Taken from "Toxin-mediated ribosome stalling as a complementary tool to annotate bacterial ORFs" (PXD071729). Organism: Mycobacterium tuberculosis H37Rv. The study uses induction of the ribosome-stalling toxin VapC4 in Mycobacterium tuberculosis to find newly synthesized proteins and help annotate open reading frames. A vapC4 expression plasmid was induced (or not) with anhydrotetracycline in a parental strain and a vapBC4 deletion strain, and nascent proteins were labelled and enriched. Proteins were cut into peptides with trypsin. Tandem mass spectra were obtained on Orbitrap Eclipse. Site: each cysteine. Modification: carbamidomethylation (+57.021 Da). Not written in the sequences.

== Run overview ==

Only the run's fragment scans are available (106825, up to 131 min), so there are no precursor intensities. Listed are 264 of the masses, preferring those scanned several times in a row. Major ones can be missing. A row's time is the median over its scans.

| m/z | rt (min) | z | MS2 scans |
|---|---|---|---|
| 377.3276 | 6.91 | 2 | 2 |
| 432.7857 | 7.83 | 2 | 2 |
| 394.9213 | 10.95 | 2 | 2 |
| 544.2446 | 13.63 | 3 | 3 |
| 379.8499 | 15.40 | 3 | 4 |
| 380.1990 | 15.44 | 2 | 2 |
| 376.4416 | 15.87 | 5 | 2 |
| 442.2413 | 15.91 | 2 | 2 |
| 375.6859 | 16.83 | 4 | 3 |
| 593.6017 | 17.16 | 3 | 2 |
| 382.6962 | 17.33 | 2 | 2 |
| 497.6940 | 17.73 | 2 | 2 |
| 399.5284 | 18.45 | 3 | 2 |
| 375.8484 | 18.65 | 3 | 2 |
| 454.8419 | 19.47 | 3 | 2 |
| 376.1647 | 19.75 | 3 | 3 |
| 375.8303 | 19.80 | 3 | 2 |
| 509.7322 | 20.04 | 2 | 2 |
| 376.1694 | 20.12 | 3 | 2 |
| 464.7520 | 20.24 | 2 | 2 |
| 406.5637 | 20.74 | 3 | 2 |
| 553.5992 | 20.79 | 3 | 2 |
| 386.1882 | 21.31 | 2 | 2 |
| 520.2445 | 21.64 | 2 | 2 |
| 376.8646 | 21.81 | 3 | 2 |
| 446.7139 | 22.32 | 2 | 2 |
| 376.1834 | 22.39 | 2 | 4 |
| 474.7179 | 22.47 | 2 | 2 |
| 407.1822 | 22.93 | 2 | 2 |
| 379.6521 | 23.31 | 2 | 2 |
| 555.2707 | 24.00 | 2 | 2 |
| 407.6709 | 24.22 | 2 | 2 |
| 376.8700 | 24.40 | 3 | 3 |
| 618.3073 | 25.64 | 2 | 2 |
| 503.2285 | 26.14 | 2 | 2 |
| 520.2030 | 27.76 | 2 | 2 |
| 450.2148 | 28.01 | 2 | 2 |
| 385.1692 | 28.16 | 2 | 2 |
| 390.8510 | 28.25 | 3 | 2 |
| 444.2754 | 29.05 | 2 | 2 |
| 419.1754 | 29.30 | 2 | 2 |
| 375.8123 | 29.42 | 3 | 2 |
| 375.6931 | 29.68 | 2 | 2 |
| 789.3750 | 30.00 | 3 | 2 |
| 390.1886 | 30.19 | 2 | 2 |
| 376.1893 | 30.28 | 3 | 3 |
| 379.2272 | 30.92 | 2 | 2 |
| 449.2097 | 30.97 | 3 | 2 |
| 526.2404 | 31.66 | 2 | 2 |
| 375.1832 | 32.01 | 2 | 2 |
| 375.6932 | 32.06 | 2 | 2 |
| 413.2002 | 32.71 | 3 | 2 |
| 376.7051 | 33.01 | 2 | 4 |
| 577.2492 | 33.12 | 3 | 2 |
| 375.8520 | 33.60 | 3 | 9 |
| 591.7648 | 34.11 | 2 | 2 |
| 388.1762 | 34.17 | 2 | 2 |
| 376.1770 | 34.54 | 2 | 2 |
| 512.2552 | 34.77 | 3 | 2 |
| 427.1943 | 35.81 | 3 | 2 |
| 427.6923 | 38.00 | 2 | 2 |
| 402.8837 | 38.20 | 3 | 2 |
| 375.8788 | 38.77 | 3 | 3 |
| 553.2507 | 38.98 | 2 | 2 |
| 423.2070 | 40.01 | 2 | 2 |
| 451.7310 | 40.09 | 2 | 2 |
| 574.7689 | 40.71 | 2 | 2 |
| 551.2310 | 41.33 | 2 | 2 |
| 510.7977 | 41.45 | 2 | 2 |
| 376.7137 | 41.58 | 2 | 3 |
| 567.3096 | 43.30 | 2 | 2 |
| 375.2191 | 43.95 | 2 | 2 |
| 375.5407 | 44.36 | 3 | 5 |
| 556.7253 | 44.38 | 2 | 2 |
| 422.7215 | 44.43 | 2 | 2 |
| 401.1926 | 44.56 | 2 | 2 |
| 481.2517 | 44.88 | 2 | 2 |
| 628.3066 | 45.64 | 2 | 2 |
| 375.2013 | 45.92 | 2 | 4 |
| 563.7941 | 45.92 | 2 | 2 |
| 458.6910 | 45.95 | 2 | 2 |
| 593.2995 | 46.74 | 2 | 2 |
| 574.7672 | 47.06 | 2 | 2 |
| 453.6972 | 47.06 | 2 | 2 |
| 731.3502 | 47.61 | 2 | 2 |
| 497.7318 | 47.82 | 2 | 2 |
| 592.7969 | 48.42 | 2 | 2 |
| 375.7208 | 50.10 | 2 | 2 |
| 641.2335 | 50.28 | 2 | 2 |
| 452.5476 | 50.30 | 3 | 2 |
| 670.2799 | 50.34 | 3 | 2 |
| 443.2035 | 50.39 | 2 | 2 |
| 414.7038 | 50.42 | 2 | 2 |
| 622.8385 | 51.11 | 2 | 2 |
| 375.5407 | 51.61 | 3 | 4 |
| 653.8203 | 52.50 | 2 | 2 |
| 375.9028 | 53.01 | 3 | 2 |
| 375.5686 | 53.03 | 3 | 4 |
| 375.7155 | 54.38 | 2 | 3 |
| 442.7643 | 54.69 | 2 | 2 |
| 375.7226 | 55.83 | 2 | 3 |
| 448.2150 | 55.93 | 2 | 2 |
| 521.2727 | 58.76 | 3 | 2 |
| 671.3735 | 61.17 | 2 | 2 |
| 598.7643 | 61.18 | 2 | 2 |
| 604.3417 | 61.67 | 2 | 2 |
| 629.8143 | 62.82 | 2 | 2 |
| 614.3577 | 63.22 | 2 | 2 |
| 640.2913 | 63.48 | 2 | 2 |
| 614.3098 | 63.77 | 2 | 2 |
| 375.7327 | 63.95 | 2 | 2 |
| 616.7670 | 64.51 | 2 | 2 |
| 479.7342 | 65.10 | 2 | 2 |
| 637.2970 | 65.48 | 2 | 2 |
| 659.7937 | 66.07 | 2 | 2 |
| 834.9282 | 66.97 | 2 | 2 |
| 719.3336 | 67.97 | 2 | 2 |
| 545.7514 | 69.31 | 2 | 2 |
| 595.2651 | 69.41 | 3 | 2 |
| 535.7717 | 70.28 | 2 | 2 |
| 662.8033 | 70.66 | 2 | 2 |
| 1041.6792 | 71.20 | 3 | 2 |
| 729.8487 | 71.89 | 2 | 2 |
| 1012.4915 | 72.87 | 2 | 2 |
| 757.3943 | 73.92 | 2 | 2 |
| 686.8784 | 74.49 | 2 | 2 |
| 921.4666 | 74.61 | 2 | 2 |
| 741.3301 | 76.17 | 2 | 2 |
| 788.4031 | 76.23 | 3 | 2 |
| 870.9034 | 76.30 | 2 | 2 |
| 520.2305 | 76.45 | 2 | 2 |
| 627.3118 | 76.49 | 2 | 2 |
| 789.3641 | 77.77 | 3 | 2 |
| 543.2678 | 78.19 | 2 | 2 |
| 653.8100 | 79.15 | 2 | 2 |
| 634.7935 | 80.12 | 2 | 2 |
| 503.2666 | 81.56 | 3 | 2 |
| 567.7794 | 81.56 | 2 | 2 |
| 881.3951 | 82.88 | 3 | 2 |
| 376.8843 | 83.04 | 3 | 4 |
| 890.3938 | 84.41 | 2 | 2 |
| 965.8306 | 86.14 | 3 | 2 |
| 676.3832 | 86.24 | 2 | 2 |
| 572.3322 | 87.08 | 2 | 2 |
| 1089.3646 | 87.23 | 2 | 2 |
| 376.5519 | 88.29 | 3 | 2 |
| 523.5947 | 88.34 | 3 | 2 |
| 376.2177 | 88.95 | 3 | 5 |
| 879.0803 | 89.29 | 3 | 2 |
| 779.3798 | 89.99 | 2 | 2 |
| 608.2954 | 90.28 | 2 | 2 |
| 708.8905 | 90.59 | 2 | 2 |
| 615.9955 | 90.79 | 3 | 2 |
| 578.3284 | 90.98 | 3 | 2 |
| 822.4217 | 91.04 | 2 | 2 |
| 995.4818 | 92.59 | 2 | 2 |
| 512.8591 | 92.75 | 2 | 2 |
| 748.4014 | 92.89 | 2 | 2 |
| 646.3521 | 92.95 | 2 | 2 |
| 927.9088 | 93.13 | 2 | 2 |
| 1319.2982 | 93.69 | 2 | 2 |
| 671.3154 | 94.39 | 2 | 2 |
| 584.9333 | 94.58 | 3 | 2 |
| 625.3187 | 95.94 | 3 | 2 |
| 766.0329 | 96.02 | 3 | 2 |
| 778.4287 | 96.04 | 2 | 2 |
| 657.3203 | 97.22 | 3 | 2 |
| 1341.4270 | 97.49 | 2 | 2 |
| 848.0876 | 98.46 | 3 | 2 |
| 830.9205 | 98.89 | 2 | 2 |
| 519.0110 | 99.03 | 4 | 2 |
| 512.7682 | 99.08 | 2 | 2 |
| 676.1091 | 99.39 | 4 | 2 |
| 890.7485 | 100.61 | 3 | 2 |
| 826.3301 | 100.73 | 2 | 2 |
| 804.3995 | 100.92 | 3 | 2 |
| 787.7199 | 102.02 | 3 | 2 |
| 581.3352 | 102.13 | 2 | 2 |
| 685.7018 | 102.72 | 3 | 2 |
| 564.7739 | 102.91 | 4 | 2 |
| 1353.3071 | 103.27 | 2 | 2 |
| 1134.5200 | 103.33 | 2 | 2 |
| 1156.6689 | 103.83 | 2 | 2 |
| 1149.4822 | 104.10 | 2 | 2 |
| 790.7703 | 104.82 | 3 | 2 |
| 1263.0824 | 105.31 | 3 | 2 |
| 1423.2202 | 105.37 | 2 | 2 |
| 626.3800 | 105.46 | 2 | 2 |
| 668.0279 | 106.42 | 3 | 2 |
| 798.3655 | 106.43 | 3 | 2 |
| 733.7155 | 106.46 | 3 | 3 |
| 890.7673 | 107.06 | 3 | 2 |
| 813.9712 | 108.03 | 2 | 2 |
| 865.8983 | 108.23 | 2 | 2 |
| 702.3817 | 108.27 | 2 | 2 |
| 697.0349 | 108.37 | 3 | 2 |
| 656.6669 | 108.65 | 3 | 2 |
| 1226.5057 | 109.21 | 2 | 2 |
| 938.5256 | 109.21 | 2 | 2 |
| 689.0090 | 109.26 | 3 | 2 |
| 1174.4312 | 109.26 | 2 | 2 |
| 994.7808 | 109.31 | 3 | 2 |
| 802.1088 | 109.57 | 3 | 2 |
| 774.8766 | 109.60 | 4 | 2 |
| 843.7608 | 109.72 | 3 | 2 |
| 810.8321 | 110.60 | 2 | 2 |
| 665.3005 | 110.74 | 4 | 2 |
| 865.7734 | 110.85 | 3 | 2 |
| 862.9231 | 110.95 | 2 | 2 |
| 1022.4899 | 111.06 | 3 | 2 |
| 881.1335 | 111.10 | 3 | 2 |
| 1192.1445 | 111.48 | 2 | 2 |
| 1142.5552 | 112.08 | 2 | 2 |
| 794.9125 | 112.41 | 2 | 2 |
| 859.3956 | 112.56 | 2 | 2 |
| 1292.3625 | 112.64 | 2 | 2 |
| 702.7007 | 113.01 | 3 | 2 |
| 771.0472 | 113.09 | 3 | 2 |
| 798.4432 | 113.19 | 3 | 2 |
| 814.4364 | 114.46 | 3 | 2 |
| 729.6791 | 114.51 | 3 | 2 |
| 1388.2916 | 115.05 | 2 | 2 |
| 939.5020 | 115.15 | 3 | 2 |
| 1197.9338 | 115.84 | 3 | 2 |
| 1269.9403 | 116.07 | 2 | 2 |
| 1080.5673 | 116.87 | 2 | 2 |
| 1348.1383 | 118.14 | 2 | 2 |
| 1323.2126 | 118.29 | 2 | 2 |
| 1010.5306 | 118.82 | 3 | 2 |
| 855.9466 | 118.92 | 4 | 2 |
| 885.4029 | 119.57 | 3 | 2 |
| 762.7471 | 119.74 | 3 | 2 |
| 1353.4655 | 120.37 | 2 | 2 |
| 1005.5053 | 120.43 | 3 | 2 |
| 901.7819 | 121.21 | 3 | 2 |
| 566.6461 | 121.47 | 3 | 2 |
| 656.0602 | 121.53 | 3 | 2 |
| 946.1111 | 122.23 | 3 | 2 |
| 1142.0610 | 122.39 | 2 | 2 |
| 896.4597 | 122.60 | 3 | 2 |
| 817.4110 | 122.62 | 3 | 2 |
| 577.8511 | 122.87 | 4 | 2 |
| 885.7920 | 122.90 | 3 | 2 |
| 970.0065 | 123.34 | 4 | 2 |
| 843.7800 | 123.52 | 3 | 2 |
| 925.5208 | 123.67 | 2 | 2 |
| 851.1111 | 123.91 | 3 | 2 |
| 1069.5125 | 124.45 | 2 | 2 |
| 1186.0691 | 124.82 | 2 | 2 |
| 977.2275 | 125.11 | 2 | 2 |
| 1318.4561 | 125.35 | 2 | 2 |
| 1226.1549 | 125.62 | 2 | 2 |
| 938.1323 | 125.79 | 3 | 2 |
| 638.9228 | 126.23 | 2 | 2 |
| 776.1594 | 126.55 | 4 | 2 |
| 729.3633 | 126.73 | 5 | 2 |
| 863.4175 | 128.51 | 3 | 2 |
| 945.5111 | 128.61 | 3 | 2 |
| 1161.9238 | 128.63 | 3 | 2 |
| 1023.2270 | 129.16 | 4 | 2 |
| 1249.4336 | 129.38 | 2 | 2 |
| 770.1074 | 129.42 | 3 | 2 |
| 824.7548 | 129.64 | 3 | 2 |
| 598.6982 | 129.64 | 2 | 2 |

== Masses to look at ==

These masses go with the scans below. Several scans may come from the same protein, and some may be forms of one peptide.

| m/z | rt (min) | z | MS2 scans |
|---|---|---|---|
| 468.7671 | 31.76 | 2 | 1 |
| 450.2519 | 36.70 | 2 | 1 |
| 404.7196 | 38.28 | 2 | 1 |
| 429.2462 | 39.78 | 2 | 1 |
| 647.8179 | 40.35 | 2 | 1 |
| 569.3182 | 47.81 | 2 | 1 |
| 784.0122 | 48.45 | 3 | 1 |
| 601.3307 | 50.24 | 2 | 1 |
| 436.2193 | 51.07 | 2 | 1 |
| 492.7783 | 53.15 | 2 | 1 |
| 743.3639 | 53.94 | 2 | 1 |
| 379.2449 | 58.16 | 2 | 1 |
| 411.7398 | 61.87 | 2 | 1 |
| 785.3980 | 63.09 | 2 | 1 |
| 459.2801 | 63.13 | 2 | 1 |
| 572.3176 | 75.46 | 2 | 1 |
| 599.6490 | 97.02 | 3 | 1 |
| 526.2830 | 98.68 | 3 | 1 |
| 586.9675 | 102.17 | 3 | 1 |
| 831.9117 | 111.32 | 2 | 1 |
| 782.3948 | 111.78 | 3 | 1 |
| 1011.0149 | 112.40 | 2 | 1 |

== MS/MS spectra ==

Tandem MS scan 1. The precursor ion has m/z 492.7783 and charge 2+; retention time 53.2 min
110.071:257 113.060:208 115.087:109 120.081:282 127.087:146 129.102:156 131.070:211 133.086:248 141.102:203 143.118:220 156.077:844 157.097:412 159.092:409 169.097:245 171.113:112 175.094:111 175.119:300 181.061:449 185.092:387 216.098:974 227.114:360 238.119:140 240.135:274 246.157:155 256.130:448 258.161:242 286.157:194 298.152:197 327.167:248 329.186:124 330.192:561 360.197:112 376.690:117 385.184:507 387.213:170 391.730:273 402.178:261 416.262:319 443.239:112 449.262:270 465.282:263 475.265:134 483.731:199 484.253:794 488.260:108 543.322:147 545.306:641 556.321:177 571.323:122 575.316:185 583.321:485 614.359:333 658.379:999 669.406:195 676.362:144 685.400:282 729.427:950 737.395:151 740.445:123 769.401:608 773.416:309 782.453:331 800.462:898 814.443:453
What it could be: {"SPAALEAVAR": 0.99}
Fragment annotation: a2 = 157.097 | y1 = 175.119 | b2 = 185.092 | b3-18 = 238.119 | PAA internal = 240.135 | y2 = 246.157 | b3 = 256.130 | b4 = 327.167 | y8-18^2 = 391.730 | y4 = 416.262 | y9^2 = 449.262 | y5 = 545.306 | y7 = 729.427 | y8-18 = 782.453 | y8 = 800.462
Probably co-isolated: AATALLNGPR/2 at m/z 492.29, with y4 = 443.239 | y5 = 556.321 | y6 = 669.406 | y7 = 740.445

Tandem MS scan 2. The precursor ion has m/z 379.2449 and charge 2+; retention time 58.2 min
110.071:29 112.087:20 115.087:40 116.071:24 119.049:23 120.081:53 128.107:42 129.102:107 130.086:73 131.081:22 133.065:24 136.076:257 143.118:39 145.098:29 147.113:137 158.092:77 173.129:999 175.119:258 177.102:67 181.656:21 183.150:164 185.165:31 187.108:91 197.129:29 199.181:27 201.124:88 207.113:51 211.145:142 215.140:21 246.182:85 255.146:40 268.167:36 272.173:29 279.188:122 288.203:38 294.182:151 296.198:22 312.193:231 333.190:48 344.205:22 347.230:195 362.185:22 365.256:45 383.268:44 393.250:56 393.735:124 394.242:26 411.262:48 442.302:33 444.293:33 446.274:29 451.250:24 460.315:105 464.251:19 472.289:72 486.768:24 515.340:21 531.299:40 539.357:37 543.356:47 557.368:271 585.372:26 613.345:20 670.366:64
What it could be: {"SLPLTVK": 0.99}
Fragment annotation: y1-18 = 129.102 | y1-17 = 130.086 | y1 = 147.113 | a2 = 173.129 | LP-28 internal = 183.150 | LT-18 internal = 197.129 | b2 = 201.124 | LP internal = 211.145 | LT internal = 215.140 | y2 = 246.182 | y5^2 = 279.188 | PLT-18 internal = 294.182 | PLT internal = 312.193 | y3 = 347.230 | a4 = 383.268 | b4-18 = 393.250 | b4 = 411.262 | y4-18 = 442.302 | y4 = 460.315 | y5-18 = 539.357 | y5 = 557.368

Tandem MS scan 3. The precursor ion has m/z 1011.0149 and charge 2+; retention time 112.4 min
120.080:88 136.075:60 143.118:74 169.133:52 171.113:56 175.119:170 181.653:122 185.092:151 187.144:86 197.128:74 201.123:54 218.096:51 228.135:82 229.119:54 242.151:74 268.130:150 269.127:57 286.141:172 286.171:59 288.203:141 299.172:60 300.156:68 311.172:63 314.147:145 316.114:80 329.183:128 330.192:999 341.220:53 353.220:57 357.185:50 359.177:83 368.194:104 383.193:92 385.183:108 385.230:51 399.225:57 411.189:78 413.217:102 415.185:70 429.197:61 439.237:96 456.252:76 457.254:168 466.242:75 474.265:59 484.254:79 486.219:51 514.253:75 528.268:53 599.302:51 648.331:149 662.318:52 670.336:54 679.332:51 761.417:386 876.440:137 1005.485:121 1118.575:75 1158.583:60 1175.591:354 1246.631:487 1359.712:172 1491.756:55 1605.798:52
What it could be: {"TTTLNMIAGLEDISSGELR": 0.99}
Fragment annotation: y1 = 175.119 | b2-18 = 185.092 | IAG internal = 242.151 | b3-18 = 286.141 | y2 = 288.203 | GLE internal = 300.156 | TLN-18 internal = 311.172 | TLN internal = 329.183 | LNM internal = 359.177 | b4-18 = 399.225 | GLED internal = 415.185 | y4-18 = 456.252 | y4 = 474.265 | b5-17 = 514.253 | y6 = 648.331 | b6 = 662.318 | y7 = 761.417 | y8 = 876.440 | y9 = 1005.485 | y10 = 1118.575 | y11 = 1175.591 | y12 = 1246.631 | y13 = 1359.712

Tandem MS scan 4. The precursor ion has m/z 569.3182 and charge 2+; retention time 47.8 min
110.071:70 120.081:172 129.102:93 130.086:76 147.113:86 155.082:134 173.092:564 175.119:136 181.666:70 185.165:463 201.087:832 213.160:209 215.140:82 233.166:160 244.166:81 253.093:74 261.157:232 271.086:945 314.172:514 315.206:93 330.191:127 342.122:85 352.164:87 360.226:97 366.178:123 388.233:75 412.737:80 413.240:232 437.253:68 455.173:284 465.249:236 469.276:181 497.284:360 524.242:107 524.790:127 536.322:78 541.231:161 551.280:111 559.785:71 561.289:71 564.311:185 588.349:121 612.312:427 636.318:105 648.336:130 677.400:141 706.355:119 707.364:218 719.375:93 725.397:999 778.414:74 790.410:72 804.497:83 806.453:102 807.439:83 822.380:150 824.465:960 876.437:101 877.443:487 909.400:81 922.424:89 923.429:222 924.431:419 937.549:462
What it could be: {"AEIVLDHVNK": 0.99}
Fragment annotation: immonium H = 110.071 | y1-18 = 129.102 | y1-17 = 130.086 | y1 = 147.113 | a2 = 173.092 | IV-28 internal = 185.165 | b2 = 201.087 | IV internal = 213.160 | DH internal = 253.093 | y2 = 261.157 | b3 = 314.172 | DHV internal = 352.164 | y3 = 360.226 | LDH internal = 366.178 | y7^2 = 412.737 | b4 = 413.240 | VLDH internal = 465.249 | y8^2 = 469.276 | y4 = 497.284 | y9-18^2 = 524.790 | y5 = 612.312 | y6 = 725.397 | b7 = 778.414 | y7-18 = 806.453 | y7-17 = 807.439 | y7 = 824.465 | y8 = 937.549

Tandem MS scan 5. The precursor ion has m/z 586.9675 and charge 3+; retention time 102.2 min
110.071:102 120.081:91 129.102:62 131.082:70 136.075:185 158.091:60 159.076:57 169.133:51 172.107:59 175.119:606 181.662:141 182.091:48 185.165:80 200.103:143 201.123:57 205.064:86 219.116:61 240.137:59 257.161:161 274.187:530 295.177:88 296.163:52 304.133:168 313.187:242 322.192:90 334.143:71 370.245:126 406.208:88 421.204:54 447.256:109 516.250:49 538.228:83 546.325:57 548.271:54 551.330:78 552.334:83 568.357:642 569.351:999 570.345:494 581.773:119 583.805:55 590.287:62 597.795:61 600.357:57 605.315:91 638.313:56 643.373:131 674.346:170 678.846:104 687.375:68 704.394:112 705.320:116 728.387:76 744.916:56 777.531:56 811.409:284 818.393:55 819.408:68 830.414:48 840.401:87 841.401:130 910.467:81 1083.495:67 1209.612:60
What it could be: {"VGM(+15.99)VFGELVHGEVDVR": 0.99}
Fragment annotation: immonium H = 110.071 | immonium F = 120.081 | a2 = 129.102 | y1-17 = 158.091 | y1 = 175.119 | y2-17 = 257.161 | y2 = 274.187 | b3 = 304.133 | FGE internal = 334.143 | y7^2 = 406.208 | y11^2 = 605.315 | y6 = 674.346 | y12^2 = 678.846 | y13^2 = 728.387 | y7 = 811.409 | y15^2 = 830.414 | y8 = 910.467 | y11 = 1209.612

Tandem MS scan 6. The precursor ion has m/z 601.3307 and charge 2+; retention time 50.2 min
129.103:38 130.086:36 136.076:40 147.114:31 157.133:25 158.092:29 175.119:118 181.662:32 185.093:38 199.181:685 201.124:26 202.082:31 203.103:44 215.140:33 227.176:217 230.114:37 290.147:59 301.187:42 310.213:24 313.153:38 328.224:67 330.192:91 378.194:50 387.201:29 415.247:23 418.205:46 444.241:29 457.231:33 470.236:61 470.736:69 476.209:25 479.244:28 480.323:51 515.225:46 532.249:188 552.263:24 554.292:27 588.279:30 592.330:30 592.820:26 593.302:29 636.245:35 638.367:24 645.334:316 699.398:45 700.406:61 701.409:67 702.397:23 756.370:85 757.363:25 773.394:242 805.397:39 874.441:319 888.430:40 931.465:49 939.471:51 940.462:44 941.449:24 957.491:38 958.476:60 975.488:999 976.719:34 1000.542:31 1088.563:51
What it could be: {"LITTQLNNER": 0.99}
Fragment annotation: y1-17 = 158.092 | y1 = 175.119 | TT-18 internal = 185.093 | a2 = 199.181 | TT internal = 203.103 | IT internal = 215.140 | b2 = 227.176 | TQ internal = 230.114 | b3-18 = 310.213 | b3 = 328.224 | y6-18^2 = 378.194 | y6^2 = 387.201 | y3 = 418.205 | QLNN internal = 470.236 | y8-18^2 = 479.244 | y4-17 = 515.225 | y4 = 532.249 | parent-18^2 = 592.330 | parent-17^2 = 592.820 | y5 = 645.334 | y6-17 = 756.370 | y6 = 773.394 | y7 = 874.441 | y8 = 975.488 | y9 = 1088.563

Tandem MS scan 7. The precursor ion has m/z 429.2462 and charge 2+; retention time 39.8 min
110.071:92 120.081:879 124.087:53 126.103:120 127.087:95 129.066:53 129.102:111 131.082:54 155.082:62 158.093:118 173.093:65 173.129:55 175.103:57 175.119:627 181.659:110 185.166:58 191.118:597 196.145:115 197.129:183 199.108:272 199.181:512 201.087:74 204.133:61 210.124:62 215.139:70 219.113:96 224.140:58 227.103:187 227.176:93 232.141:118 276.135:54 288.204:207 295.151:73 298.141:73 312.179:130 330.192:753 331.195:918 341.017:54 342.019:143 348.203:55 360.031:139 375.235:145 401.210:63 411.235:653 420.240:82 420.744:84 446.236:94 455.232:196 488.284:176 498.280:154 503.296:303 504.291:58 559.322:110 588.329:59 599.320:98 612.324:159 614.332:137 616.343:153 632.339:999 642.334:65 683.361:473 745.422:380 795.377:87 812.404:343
What it could be: {"QLQAEIR": 0.95}
Fragment annotation: y1-17 = 158.093 | y1 = 175.119 | b2-18 = 224.140 | y2 = 288.204 | parent-18^2 = 420.240 | parent-18^2+i = 420.744 | y4 = 488.284 | y5-17 = 599.320 | y5 = 616.343
Probably co-isolated: AFGTPEANSVHR/3 at m/z 429.21, with b2 = 219.113 | b3 = 276.135 | y2 = 312.179 | y4 = 498.280 | y5 = 612.324 | y6 = 683.361 | y7 = 812.404

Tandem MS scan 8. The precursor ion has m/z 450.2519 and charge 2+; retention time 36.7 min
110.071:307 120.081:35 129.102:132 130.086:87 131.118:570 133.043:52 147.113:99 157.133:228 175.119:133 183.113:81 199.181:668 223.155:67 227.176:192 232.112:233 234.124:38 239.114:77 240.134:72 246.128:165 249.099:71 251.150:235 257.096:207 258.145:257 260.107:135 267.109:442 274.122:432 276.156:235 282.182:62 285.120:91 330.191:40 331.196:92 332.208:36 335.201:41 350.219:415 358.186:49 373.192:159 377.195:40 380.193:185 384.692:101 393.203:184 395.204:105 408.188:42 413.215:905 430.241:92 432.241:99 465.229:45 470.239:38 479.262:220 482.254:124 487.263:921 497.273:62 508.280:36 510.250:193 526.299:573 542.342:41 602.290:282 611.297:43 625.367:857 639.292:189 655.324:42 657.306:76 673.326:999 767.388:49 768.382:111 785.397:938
What it could be: {"LLADGPASR": 0.99}
Fragment annotation: y1 = 175.119 | a2 = 199.181 | b2 = 227.176 | y4-17 = 413.215 | y4 = 430.241 | y5-17 = 470.239 | y5 = 487.263 | y6 = 602.290 | y7 = 673.326

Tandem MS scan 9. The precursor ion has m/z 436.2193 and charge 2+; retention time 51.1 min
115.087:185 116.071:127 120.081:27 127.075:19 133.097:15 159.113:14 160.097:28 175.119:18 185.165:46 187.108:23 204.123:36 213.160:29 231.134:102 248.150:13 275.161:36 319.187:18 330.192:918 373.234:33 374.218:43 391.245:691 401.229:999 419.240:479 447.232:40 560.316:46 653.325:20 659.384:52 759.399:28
What it could be: {"FASIYDR": 0.90}
Fragment annotation: immonium F = 120.081 | y1 = 175.119 | y5 = 653.325

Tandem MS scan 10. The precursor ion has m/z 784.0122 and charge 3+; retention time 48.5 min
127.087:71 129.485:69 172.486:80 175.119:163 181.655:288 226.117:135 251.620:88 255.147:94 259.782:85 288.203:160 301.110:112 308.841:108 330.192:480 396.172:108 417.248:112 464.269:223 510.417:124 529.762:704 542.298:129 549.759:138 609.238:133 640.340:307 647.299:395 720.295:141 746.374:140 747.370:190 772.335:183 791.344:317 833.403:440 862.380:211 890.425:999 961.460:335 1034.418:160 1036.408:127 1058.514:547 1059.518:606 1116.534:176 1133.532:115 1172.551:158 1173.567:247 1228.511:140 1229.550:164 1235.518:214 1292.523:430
What it could be: {"RTEEM(+15.99)GAAGDGSGGPAGSVDDEIR": 0.99}
Fragment annotation: y1 = 175.119 | y2 = 288.203 | b7^2 = 396.172 | y3 = 417.248 | y10^2 = 529.762 | y11-17^2 = 549.759 | b13-18^2 = 609.238 | y5 = 647.299 | b6 = 720.295 | y6 = 746.374 | b7 = 791.344 | y7 = 833.403 | b8 = 862.380 | y8 = 890.425 | y9 = 961.460 | b10 = 1034.418 | y10 = 1058.514 | y10+i = 1059.518 | y12 = 1172.551 | b13 = 1235.518 | b14 = 1292.523

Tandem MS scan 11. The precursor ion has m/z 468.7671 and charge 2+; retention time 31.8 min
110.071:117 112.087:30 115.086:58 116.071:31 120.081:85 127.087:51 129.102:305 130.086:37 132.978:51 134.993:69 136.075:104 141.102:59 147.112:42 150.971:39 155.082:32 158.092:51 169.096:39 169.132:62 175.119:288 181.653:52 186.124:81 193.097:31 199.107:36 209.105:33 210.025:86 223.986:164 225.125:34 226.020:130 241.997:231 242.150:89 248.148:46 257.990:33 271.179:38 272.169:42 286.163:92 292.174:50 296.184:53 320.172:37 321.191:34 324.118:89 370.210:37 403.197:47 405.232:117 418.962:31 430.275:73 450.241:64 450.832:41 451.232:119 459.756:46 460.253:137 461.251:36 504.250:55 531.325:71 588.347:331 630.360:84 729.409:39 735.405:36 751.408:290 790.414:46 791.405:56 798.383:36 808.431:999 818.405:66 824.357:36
What it could be: {"KGYGTAALR": 0.99}
Fragment annotation: immonium R-17 = 112.087 | immonium Y = 136.075 | y1-17 = 158.092 | b2-17 = 169.096 | y1 = 175.119 | b2 = 186.124 | y2-17 = 271.179 | y6-17^2 = 286.163 | a3 = 321.191 | y4 = 430.275 | parent-17^2 = 460.253 | y5 = 531.325 | y6 = 588.347 | y7 = 751.408 | y8-18 = 790.414 | y8-17 = 791.405 | y8 = 808.431

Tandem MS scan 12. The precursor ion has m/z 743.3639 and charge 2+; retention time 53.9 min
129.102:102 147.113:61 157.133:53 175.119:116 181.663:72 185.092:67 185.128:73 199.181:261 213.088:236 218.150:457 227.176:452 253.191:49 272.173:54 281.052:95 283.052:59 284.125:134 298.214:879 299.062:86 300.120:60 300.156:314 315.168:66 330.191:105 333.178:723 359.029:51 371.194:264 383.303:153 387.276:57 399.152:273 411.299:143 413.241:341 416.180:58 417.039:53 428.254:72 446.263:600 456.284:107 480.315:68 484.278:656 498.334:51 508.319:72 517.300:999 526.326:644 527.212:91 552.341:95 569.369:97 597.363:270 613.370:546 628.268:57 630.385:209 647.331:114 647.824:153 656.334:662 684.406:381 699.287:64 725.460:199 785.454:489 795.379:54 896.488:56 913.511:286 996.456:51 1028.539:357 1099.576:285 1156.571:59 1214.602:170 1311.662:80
What it could be: {"SSPDADQTAPEVLR": 0.99}
Fragment annotation: y1 = 175.119 | PDA internal = 284.125 | SPD internal = 300.120 | y3 = 387.276 | PDAD internal = 399.152 | ADQT internal = 416.180 | PDADQ internal = 527.212 | y5 = 613.370 | y12-18^2 = 647.331 | y12-17^2 = 647.824 | y12^2 = 656.334 | y6 = 684.406 | y7 = 785.454 | y8-17 = 896.488 | y8 = 913.511 | y9 = 1028.539 | y10 = 1099.576 | y11 = 1214.602 | y12 = 1311.662

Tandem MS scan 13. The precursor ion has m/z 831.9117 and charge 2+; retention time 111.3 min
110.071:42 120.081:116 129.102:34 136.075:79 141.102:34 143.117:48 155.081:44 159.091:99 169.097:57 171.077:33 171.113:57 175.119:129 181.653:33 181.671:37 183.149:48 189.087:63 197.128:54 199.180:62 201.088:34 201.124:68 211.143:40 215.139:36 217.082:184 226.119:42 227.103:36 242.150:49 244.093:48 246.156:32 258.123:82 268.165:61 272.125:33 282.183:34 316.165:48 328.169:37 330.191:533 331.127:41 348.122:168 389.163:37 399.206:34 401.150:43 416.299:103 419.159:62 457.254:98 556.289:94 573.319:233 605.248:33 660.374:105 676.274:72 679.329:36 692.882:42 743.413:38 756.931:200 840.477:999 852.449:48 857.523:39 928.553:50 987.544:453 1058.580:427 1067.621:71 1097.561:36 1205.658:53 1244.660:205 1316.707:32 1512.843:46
What it could be: {"SEMAWAFPAVPMVAR": 0.99}
Fragment annotation: immonium F = 120.081 | PA-28 internal = 141.102 | AV-28 internal = 143.117 | immonium W = 159.091 | PA internal = 169.097 | AV internal = 171.113 | y1 = 175.119 | a2 = 189.087 | VP internal = 197.128 | b2 = 217.082 | y2 = 246.156 | AW internal = 258.123 | PAV internal = 268.165 | AFP internal = 316.165 | VPM internal = 328.169 | b3 = 348.122 | MAW internal = 389.163 | AVPM internal = 399.206 | b4-18 = 401.150 | b4 = 419.159 | y5-17 = 556.289 | y5 = 573.319 | b6 = 676.274 | y8 = 840.477 | y9 = 987.544 | y10 = 1058.580 | y11 = 1244.660
Probably co-isolated: IIESGAIGLEPPLNYAALAADIRK/3 at m/z 832.47, with y3 = 416.299 | y8 = 857.523 | y9 = 928.553 | y11 = 1205.658 | y14 = 1512.843

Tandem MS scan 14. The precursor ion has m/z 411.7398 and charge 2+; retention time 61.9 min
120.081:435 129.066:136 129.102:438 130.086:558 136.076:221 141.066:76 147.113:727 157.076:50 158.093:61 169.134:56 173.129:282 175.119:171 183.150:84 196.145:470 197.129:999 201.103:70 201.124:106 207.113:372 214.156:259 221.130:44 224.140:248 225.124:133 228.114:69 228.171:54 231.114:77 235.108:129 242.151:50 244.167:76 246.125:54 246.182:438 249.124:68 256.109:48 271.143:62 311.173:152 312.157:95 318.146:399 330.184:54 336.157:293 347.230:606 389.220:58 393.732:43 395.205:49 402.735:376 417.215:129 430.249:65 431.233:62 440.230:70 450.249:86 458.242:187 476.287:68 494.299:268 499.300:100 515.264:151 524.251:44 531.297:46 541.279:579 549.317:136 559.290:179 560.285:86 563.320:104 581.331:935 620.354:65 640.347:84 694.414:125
What it could be: {"QLSFTVK": 0.99}
Fragment annotation: immonium F = 120.081 | y1-18 = 129.102 | y1-17 = 130.086 | y1 = 147.113 | LS-28 internal = 173.129 | LS internal = 201.124 | SF-28 internal = 207.113 | a2 = 214.156 | FT-28 internal = 221.130 | b2-18 = 224.140 | b2-17 = 225.124 | y2-18 = 228.171 | FT-18 internal = 231.114 | SF internal = 235.108 | b2 = 242.151 | y2 = 246.182 | FT internal = 249.124 | b3-18 = 311.173 | b3-17 = 312.157 | SFT-18 internal = 318.146 | SFT internal = 336.157 | y3 = 347.230 | parent-18^2 = 402.735 | b4-18 = 458.242 | y4-18 = 476.287 | y4 = 494.299 | b5-18 = 559.290 | y5-18 = 563.320 | y5 = 581.331 | y6 = 694.414

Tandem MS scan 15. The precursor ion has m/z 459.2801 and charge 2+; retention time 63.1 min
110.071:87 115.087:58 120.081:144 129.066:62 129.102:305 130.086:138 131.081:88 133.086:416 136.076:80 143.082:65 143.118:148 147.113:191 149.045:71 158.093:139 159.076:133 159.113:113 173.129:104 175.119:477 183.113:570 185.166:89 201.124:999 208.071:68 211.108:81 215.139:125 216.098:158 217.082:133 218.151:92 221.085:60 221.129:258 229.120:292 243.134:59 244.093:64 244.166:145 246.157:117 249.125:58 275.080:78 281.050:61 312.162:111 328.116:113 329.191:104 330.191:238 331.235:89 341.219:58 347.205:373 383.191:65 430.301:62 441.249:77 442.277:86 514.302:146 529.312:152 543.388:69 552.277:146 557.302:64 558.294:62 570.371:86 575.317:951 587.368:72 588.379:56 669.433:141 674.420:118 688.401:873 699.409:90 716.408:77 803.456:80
What it could be: unidentified

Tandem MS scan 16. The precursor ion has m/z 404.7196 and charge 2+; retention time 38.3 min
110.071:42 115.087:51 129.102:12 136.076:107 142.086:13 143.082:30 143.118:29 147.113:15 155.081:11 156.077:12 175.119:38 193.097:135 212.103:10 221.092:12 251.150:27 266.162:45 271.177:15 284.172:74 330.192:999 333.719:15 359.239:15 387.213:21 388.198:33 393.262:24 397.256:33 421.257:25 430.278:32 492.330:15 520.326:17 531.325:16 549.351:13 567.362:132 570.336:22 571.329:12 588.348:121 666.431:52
Relative to scan 11, the neutral mass is about 128.10 Da lighter. Shared peaks include that scan's y1, y4, y5 and y6.
What it could be: {"GYGTAALR": 0.99}
Fragment annotation: immonium Y = 136.076 | y1 = 175.119 | a2 = 193.097 | b2 = 221.092 | y5^2 = 266.162 | y2-17 = 271.177 | y3 = 359.239 | y4 = 430.278 | y5 = 531.325 | y6-18 = 570.336 | y6-17 = 571.329 | y6 = 588.348

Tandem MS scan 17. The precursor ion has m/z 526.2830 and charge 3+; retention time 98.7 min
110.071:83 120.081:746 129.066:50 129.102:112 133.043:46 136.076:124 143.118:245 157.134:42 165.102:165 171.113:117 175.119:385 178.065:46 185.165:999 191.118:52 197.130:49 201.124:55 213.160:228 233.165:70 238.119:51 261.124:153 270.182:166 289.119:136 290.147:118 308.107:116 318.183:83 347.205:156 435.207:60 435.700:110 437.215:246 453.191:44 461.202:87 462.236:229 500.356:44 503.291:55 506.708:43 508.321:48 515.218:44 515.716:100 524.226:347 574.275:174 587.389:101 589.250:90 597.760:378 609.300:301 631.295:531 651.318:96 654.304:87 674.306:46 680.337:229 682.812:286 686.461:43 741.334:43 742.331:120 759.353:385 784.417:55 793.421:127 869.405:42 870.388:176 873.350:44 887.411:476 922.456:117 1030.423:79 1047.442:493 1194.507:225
What it could be: {"VAIGQSVELAFDTAR": 0.99}
Fragment annotation: immonium F = 120.081 | a2 = 143.118 | y3-18^2 = 165.102 | b2 = 171.113 | y1 = 175.119 | y3 = 347.205 | y4 = 462.236 | y5 = 609.300 | y6 = 680.337 | b8 = 784.417 | y7 = 793.421 | y8 = 922.456
Probably co-isolated: LVGLFCQQGHFDR/3 at m/z 526.26, with b2 = 213.160 | b3 = 270.182 | y2 = 290.147 | y3 = 437.215 | y4 = 574.275 | y5 = 631.295 | y6 = 759.353 | y7 = 887.411 | y8 = 1047.442 | y9 = 1194.507

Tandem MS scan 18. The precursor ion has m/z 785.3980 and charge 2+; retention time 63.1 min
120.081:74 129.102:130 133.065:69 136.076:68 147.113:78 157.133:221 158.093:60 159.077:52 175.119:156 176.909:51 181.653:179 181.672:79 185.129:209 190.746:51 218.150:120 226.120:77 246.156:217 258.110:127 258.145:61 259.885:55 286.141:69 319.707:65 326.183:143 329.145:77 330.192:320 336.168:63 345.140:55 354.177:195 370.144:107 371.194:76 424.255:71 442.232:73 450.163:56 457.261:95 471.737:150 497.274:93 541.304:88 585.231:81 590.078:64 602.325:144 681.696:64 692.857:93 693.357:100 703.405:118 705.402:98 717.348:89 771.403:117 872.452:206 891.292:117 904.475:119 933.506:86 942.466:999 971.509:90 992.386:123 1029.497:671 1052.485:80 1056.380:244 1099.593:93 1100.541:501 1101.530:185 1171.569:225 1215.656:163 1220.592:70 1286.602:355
What it could be: {"ALVDAASPQDIQDAR": 0.99}
Fragment annotation: a2 = 157.133 | y1-17 = 158.093 | AS internal = 159.077 | y1 = 175.119 | b2 = 185.129 | PQ internal = 226.120 | y2 = 246.156 | DAA internal = 258.110 | VDA internal = 286.141 | DAAS internal = 345.140 | y8^2 = 471.737 | b6 = 541.304 | y5 = 602.325 | y6 = 717.348 | y8 = 942.466 | y9 = 1029.497 | y10 = 1100.541 | y11 = 1171.569 | y12 = 1286.602

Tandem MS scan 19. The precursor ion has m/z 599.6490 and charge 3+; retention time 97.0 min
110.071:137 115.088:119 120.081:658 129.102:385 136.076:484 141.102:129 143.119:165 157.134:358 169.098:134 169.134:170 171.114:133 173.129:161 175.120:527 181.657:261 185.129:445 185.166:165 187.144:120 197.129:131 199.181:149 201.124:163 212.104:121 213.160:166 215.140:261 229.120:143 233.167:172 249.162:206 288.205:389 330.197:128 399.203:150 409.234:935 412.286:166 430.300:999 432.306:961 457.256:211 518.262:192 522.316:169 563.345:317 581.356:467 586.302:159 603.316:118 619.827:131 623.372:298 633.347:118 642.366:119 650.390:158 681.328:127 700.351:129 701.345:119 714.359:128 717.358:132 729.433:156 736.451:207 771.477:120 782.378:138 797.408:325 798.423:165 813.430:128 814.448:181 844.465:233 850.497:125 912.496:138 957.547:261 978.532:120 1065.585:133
What it could be: {"LAVFDADSGANLTIPHR": 0.99}
Fragment annotation: immonium H = 110.071 | immonium F = 120.081 | a2 = 157.134 | y1 = 175.120 | b2 = 185.129 | y3 = 409.234 | y4 = 522.316 | y5 = 623.372 | b7-18 = 714.359 | y6 = 736.451 | y7 = 850.497 | y10 = 1065.585

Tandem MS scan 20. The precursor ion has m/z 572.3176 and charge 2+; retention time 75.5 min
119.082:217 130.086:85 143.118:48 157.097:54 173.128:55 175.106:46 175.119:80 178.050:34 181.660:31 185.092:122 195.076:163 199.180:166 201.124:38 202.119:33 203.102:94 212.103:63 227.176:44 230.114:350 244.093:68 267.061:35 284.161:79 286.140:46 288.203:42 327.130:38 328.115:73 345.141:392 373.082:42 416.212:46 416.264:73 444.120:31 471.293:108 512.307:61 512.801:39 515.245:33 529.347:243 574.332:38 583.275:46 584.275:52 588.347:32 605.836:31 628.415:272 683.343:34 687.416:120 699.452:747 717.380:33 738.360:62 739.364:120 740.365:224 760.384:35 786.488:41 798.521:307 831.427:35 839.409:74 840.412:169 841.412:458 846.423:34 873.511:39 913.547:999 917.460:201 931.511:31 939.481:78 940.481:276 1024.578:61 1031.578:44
What it could be: {"IIAELDDLNK": 0.90}
Fragment annotation: y1-17 = 130.086 | a2 = 199.180 | b2 = 227.176 | y6 = 717.380 | y7 = 846.423 | y8 = 917.460
Probably co-isolated: TQDVAVLQLR/2 at m/z 571.83, with y1 = 175.119 | b2 = 230.114 | y2 = 288.203 | b3 = 345.141 | y3 = 416.264 | b5 = 515.245 | y4 = 529.347 | y5 = 628.415 | y6 = 699.452 | y7 = 798.521 | y8 = 913.547

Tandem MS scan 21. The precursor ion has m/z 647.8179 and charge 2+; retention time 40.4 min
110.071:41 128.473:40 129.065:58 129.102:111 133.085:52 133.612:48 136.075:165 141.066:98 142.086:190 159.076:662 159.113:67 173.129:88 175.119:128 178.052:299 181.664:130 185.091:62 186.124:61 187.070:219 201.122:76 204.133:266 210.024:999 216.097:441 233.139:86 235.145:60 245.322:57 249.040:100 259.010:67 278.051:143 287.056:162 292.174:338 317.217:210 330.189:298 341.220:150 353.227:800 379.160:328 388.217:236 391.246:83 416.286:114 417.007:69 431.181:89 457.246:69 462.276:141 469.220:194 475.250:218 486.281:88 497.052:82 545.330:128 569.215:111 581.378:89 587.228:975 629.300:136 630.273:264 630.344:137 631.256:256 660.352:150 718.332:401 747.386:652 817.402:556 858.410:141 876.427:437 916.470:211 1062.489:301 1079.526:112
What it could be: {"TNYVVAGDSPGSK": 0.98}
Fragment annotation: y1-18 = 129.102 | immonium Y = 136.075 | b2 = 216.097 | b3 = 379.160 | y4 = 388.217 | y5 = 475.250 | y7-17 = 630.273 | y8 = 718.332 | y9 = 817.402 | y10 = 916.470 | y11 = 1079.526

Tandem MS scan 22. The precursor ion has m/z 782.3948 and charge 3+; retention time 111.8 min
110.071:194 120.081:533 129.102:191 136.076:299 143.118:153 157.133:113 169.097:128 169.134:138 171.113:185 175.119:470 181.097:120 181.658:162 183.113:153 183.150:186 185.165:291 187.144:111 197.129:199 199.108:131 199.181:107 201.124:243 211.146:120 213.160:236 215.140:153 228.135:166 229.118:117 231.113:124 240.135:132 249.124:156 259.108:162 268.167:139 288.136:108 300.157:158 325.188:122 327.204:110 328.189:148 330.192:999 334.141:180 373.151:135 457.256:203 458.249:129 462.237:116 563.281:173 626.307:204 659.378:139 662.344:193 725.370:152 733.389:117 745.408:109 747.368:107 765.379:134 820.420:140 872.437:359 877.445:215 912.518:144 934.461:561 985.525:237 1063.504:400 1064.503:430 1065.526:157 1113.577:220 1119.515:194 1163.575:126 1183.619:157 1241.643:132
What it could be: {"EFGGLGFGPIEQQIFVNEAHR": 0.90}
Fragment annotation: immonium H = 110.071 | immonium F = 120.081 | y1 = 175.119 | GGL internal = 228.135 | a2 = 249.124 | b2-18 = 259.108 | GPI internal = 268.167 | b3 = 334.141 | b4-18 = 373.151 | y5 = 626.307 | y6 = 725.370 | y12-18^2 = 733.389 | y7 = 872.437 | y8 = 985.525 | y9 = 1113.577 | y10 = 1241.643

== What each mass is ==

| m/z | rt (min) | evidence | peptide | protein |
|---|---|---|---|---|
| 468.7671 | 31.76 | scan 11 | KGYGTAALR | GCN5-related N-acetyltransferase (I6XW38) |
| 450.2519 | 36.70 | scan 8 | LLADGPASR | ligA |
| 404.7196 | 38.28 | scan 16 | GYGTAALR | GCN5-related N-acetyltransferase (I6XW38) |
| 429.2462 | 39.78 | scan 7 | QLQAEIR | fadE29 |
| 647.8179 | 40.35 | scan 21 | TNYVVAGDSPGSK | ligA |
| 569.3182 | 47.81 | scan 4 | AEIVLDHVNK | sugC |
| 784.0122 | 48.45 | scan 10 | RTEEM(+15.99)GAAGDGSGGPAGSVDDEIR | GCN5-related N-acetyltransferase (I6XW38) |
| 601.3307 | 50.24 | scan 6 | LITTQLNNER | fadE29 |
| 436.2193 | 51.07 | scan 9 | FASIYDR | fadE29 |
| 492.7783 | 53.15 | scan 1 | SPAALEAVAR | Conserved protein (O53432) |
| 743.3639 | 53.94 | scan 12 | SSPDADQTAPEVLR | ligA |
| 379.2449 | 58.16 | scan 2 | SLPLTVK | Uncharacterized protein (O07238) |
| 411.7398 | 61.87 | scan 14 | QLSFTVK | GCN5-related N-acetyltransferase (I6XW38) |
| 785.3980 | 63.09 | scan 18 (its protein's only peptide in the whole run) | ALVDAASPQDIQDAR | Nucleotidyl transferase AbiEii/AbiGii toxin family protein (L7N686) (rests on one peptide) |
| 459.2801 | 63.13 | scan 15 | not assigned | - |
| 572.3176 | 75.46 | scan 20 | IIAELDDLNK | GCN5-related N-acetyltransferase (I6XW38) |
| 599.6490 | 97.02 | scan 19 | LAVFDADSGANLTIPHR | sugC |
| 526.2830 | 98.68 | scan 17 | VAIGQSVELAFDTAR | sugC |
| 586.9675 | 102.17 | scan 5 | VGM(+15.99)VFGELVHGEVDVR | GCN5-related N-acetyltransferase (I6XW38) |
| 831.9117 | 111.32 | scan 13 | SEMAWAFPAVPMVAR | GCN5-related N-acetyltransferase (I6XW38) |
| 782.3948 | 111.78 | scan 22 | EFGGLGFGPIEQQIFVNEAHR | fadE29 |
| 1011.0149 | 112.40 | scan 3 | TTTLNMIAGLEDISSGELR | sugC |

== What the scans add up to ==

- Scans 3, 4, 17 and 19: 4 peptides of Trehalose import ATP-binding protein SugC (sugC, P9WQI3). These scans cover residues 2-11, 44-62 and 361-392 of its 393 residues.
- Scans 5, 10, 11, 13, 14, 16 and 20: 7 peptides of GCN5-related N-acetyltransferase (Rv0730, I6XW38). These scans cover residues 88-104, 131-154, 177-192, 202-210 and 214-228 of its 242 residues.
- Scans 6, 7, 9 and 22: 4 peptides of Acyl-CoA dehydrogenase FadE29 (fadE29, P71858). These scans cover residues 11-17, 61-81, 233-242 and 251-257 of its 387 residues.
- Scans 8, 12 and 21: 3 peptides of DNA ligase A (ligA, P9WNV1). These scans cover residues 2-15, 650-662 and 682-690 of its 691 residues.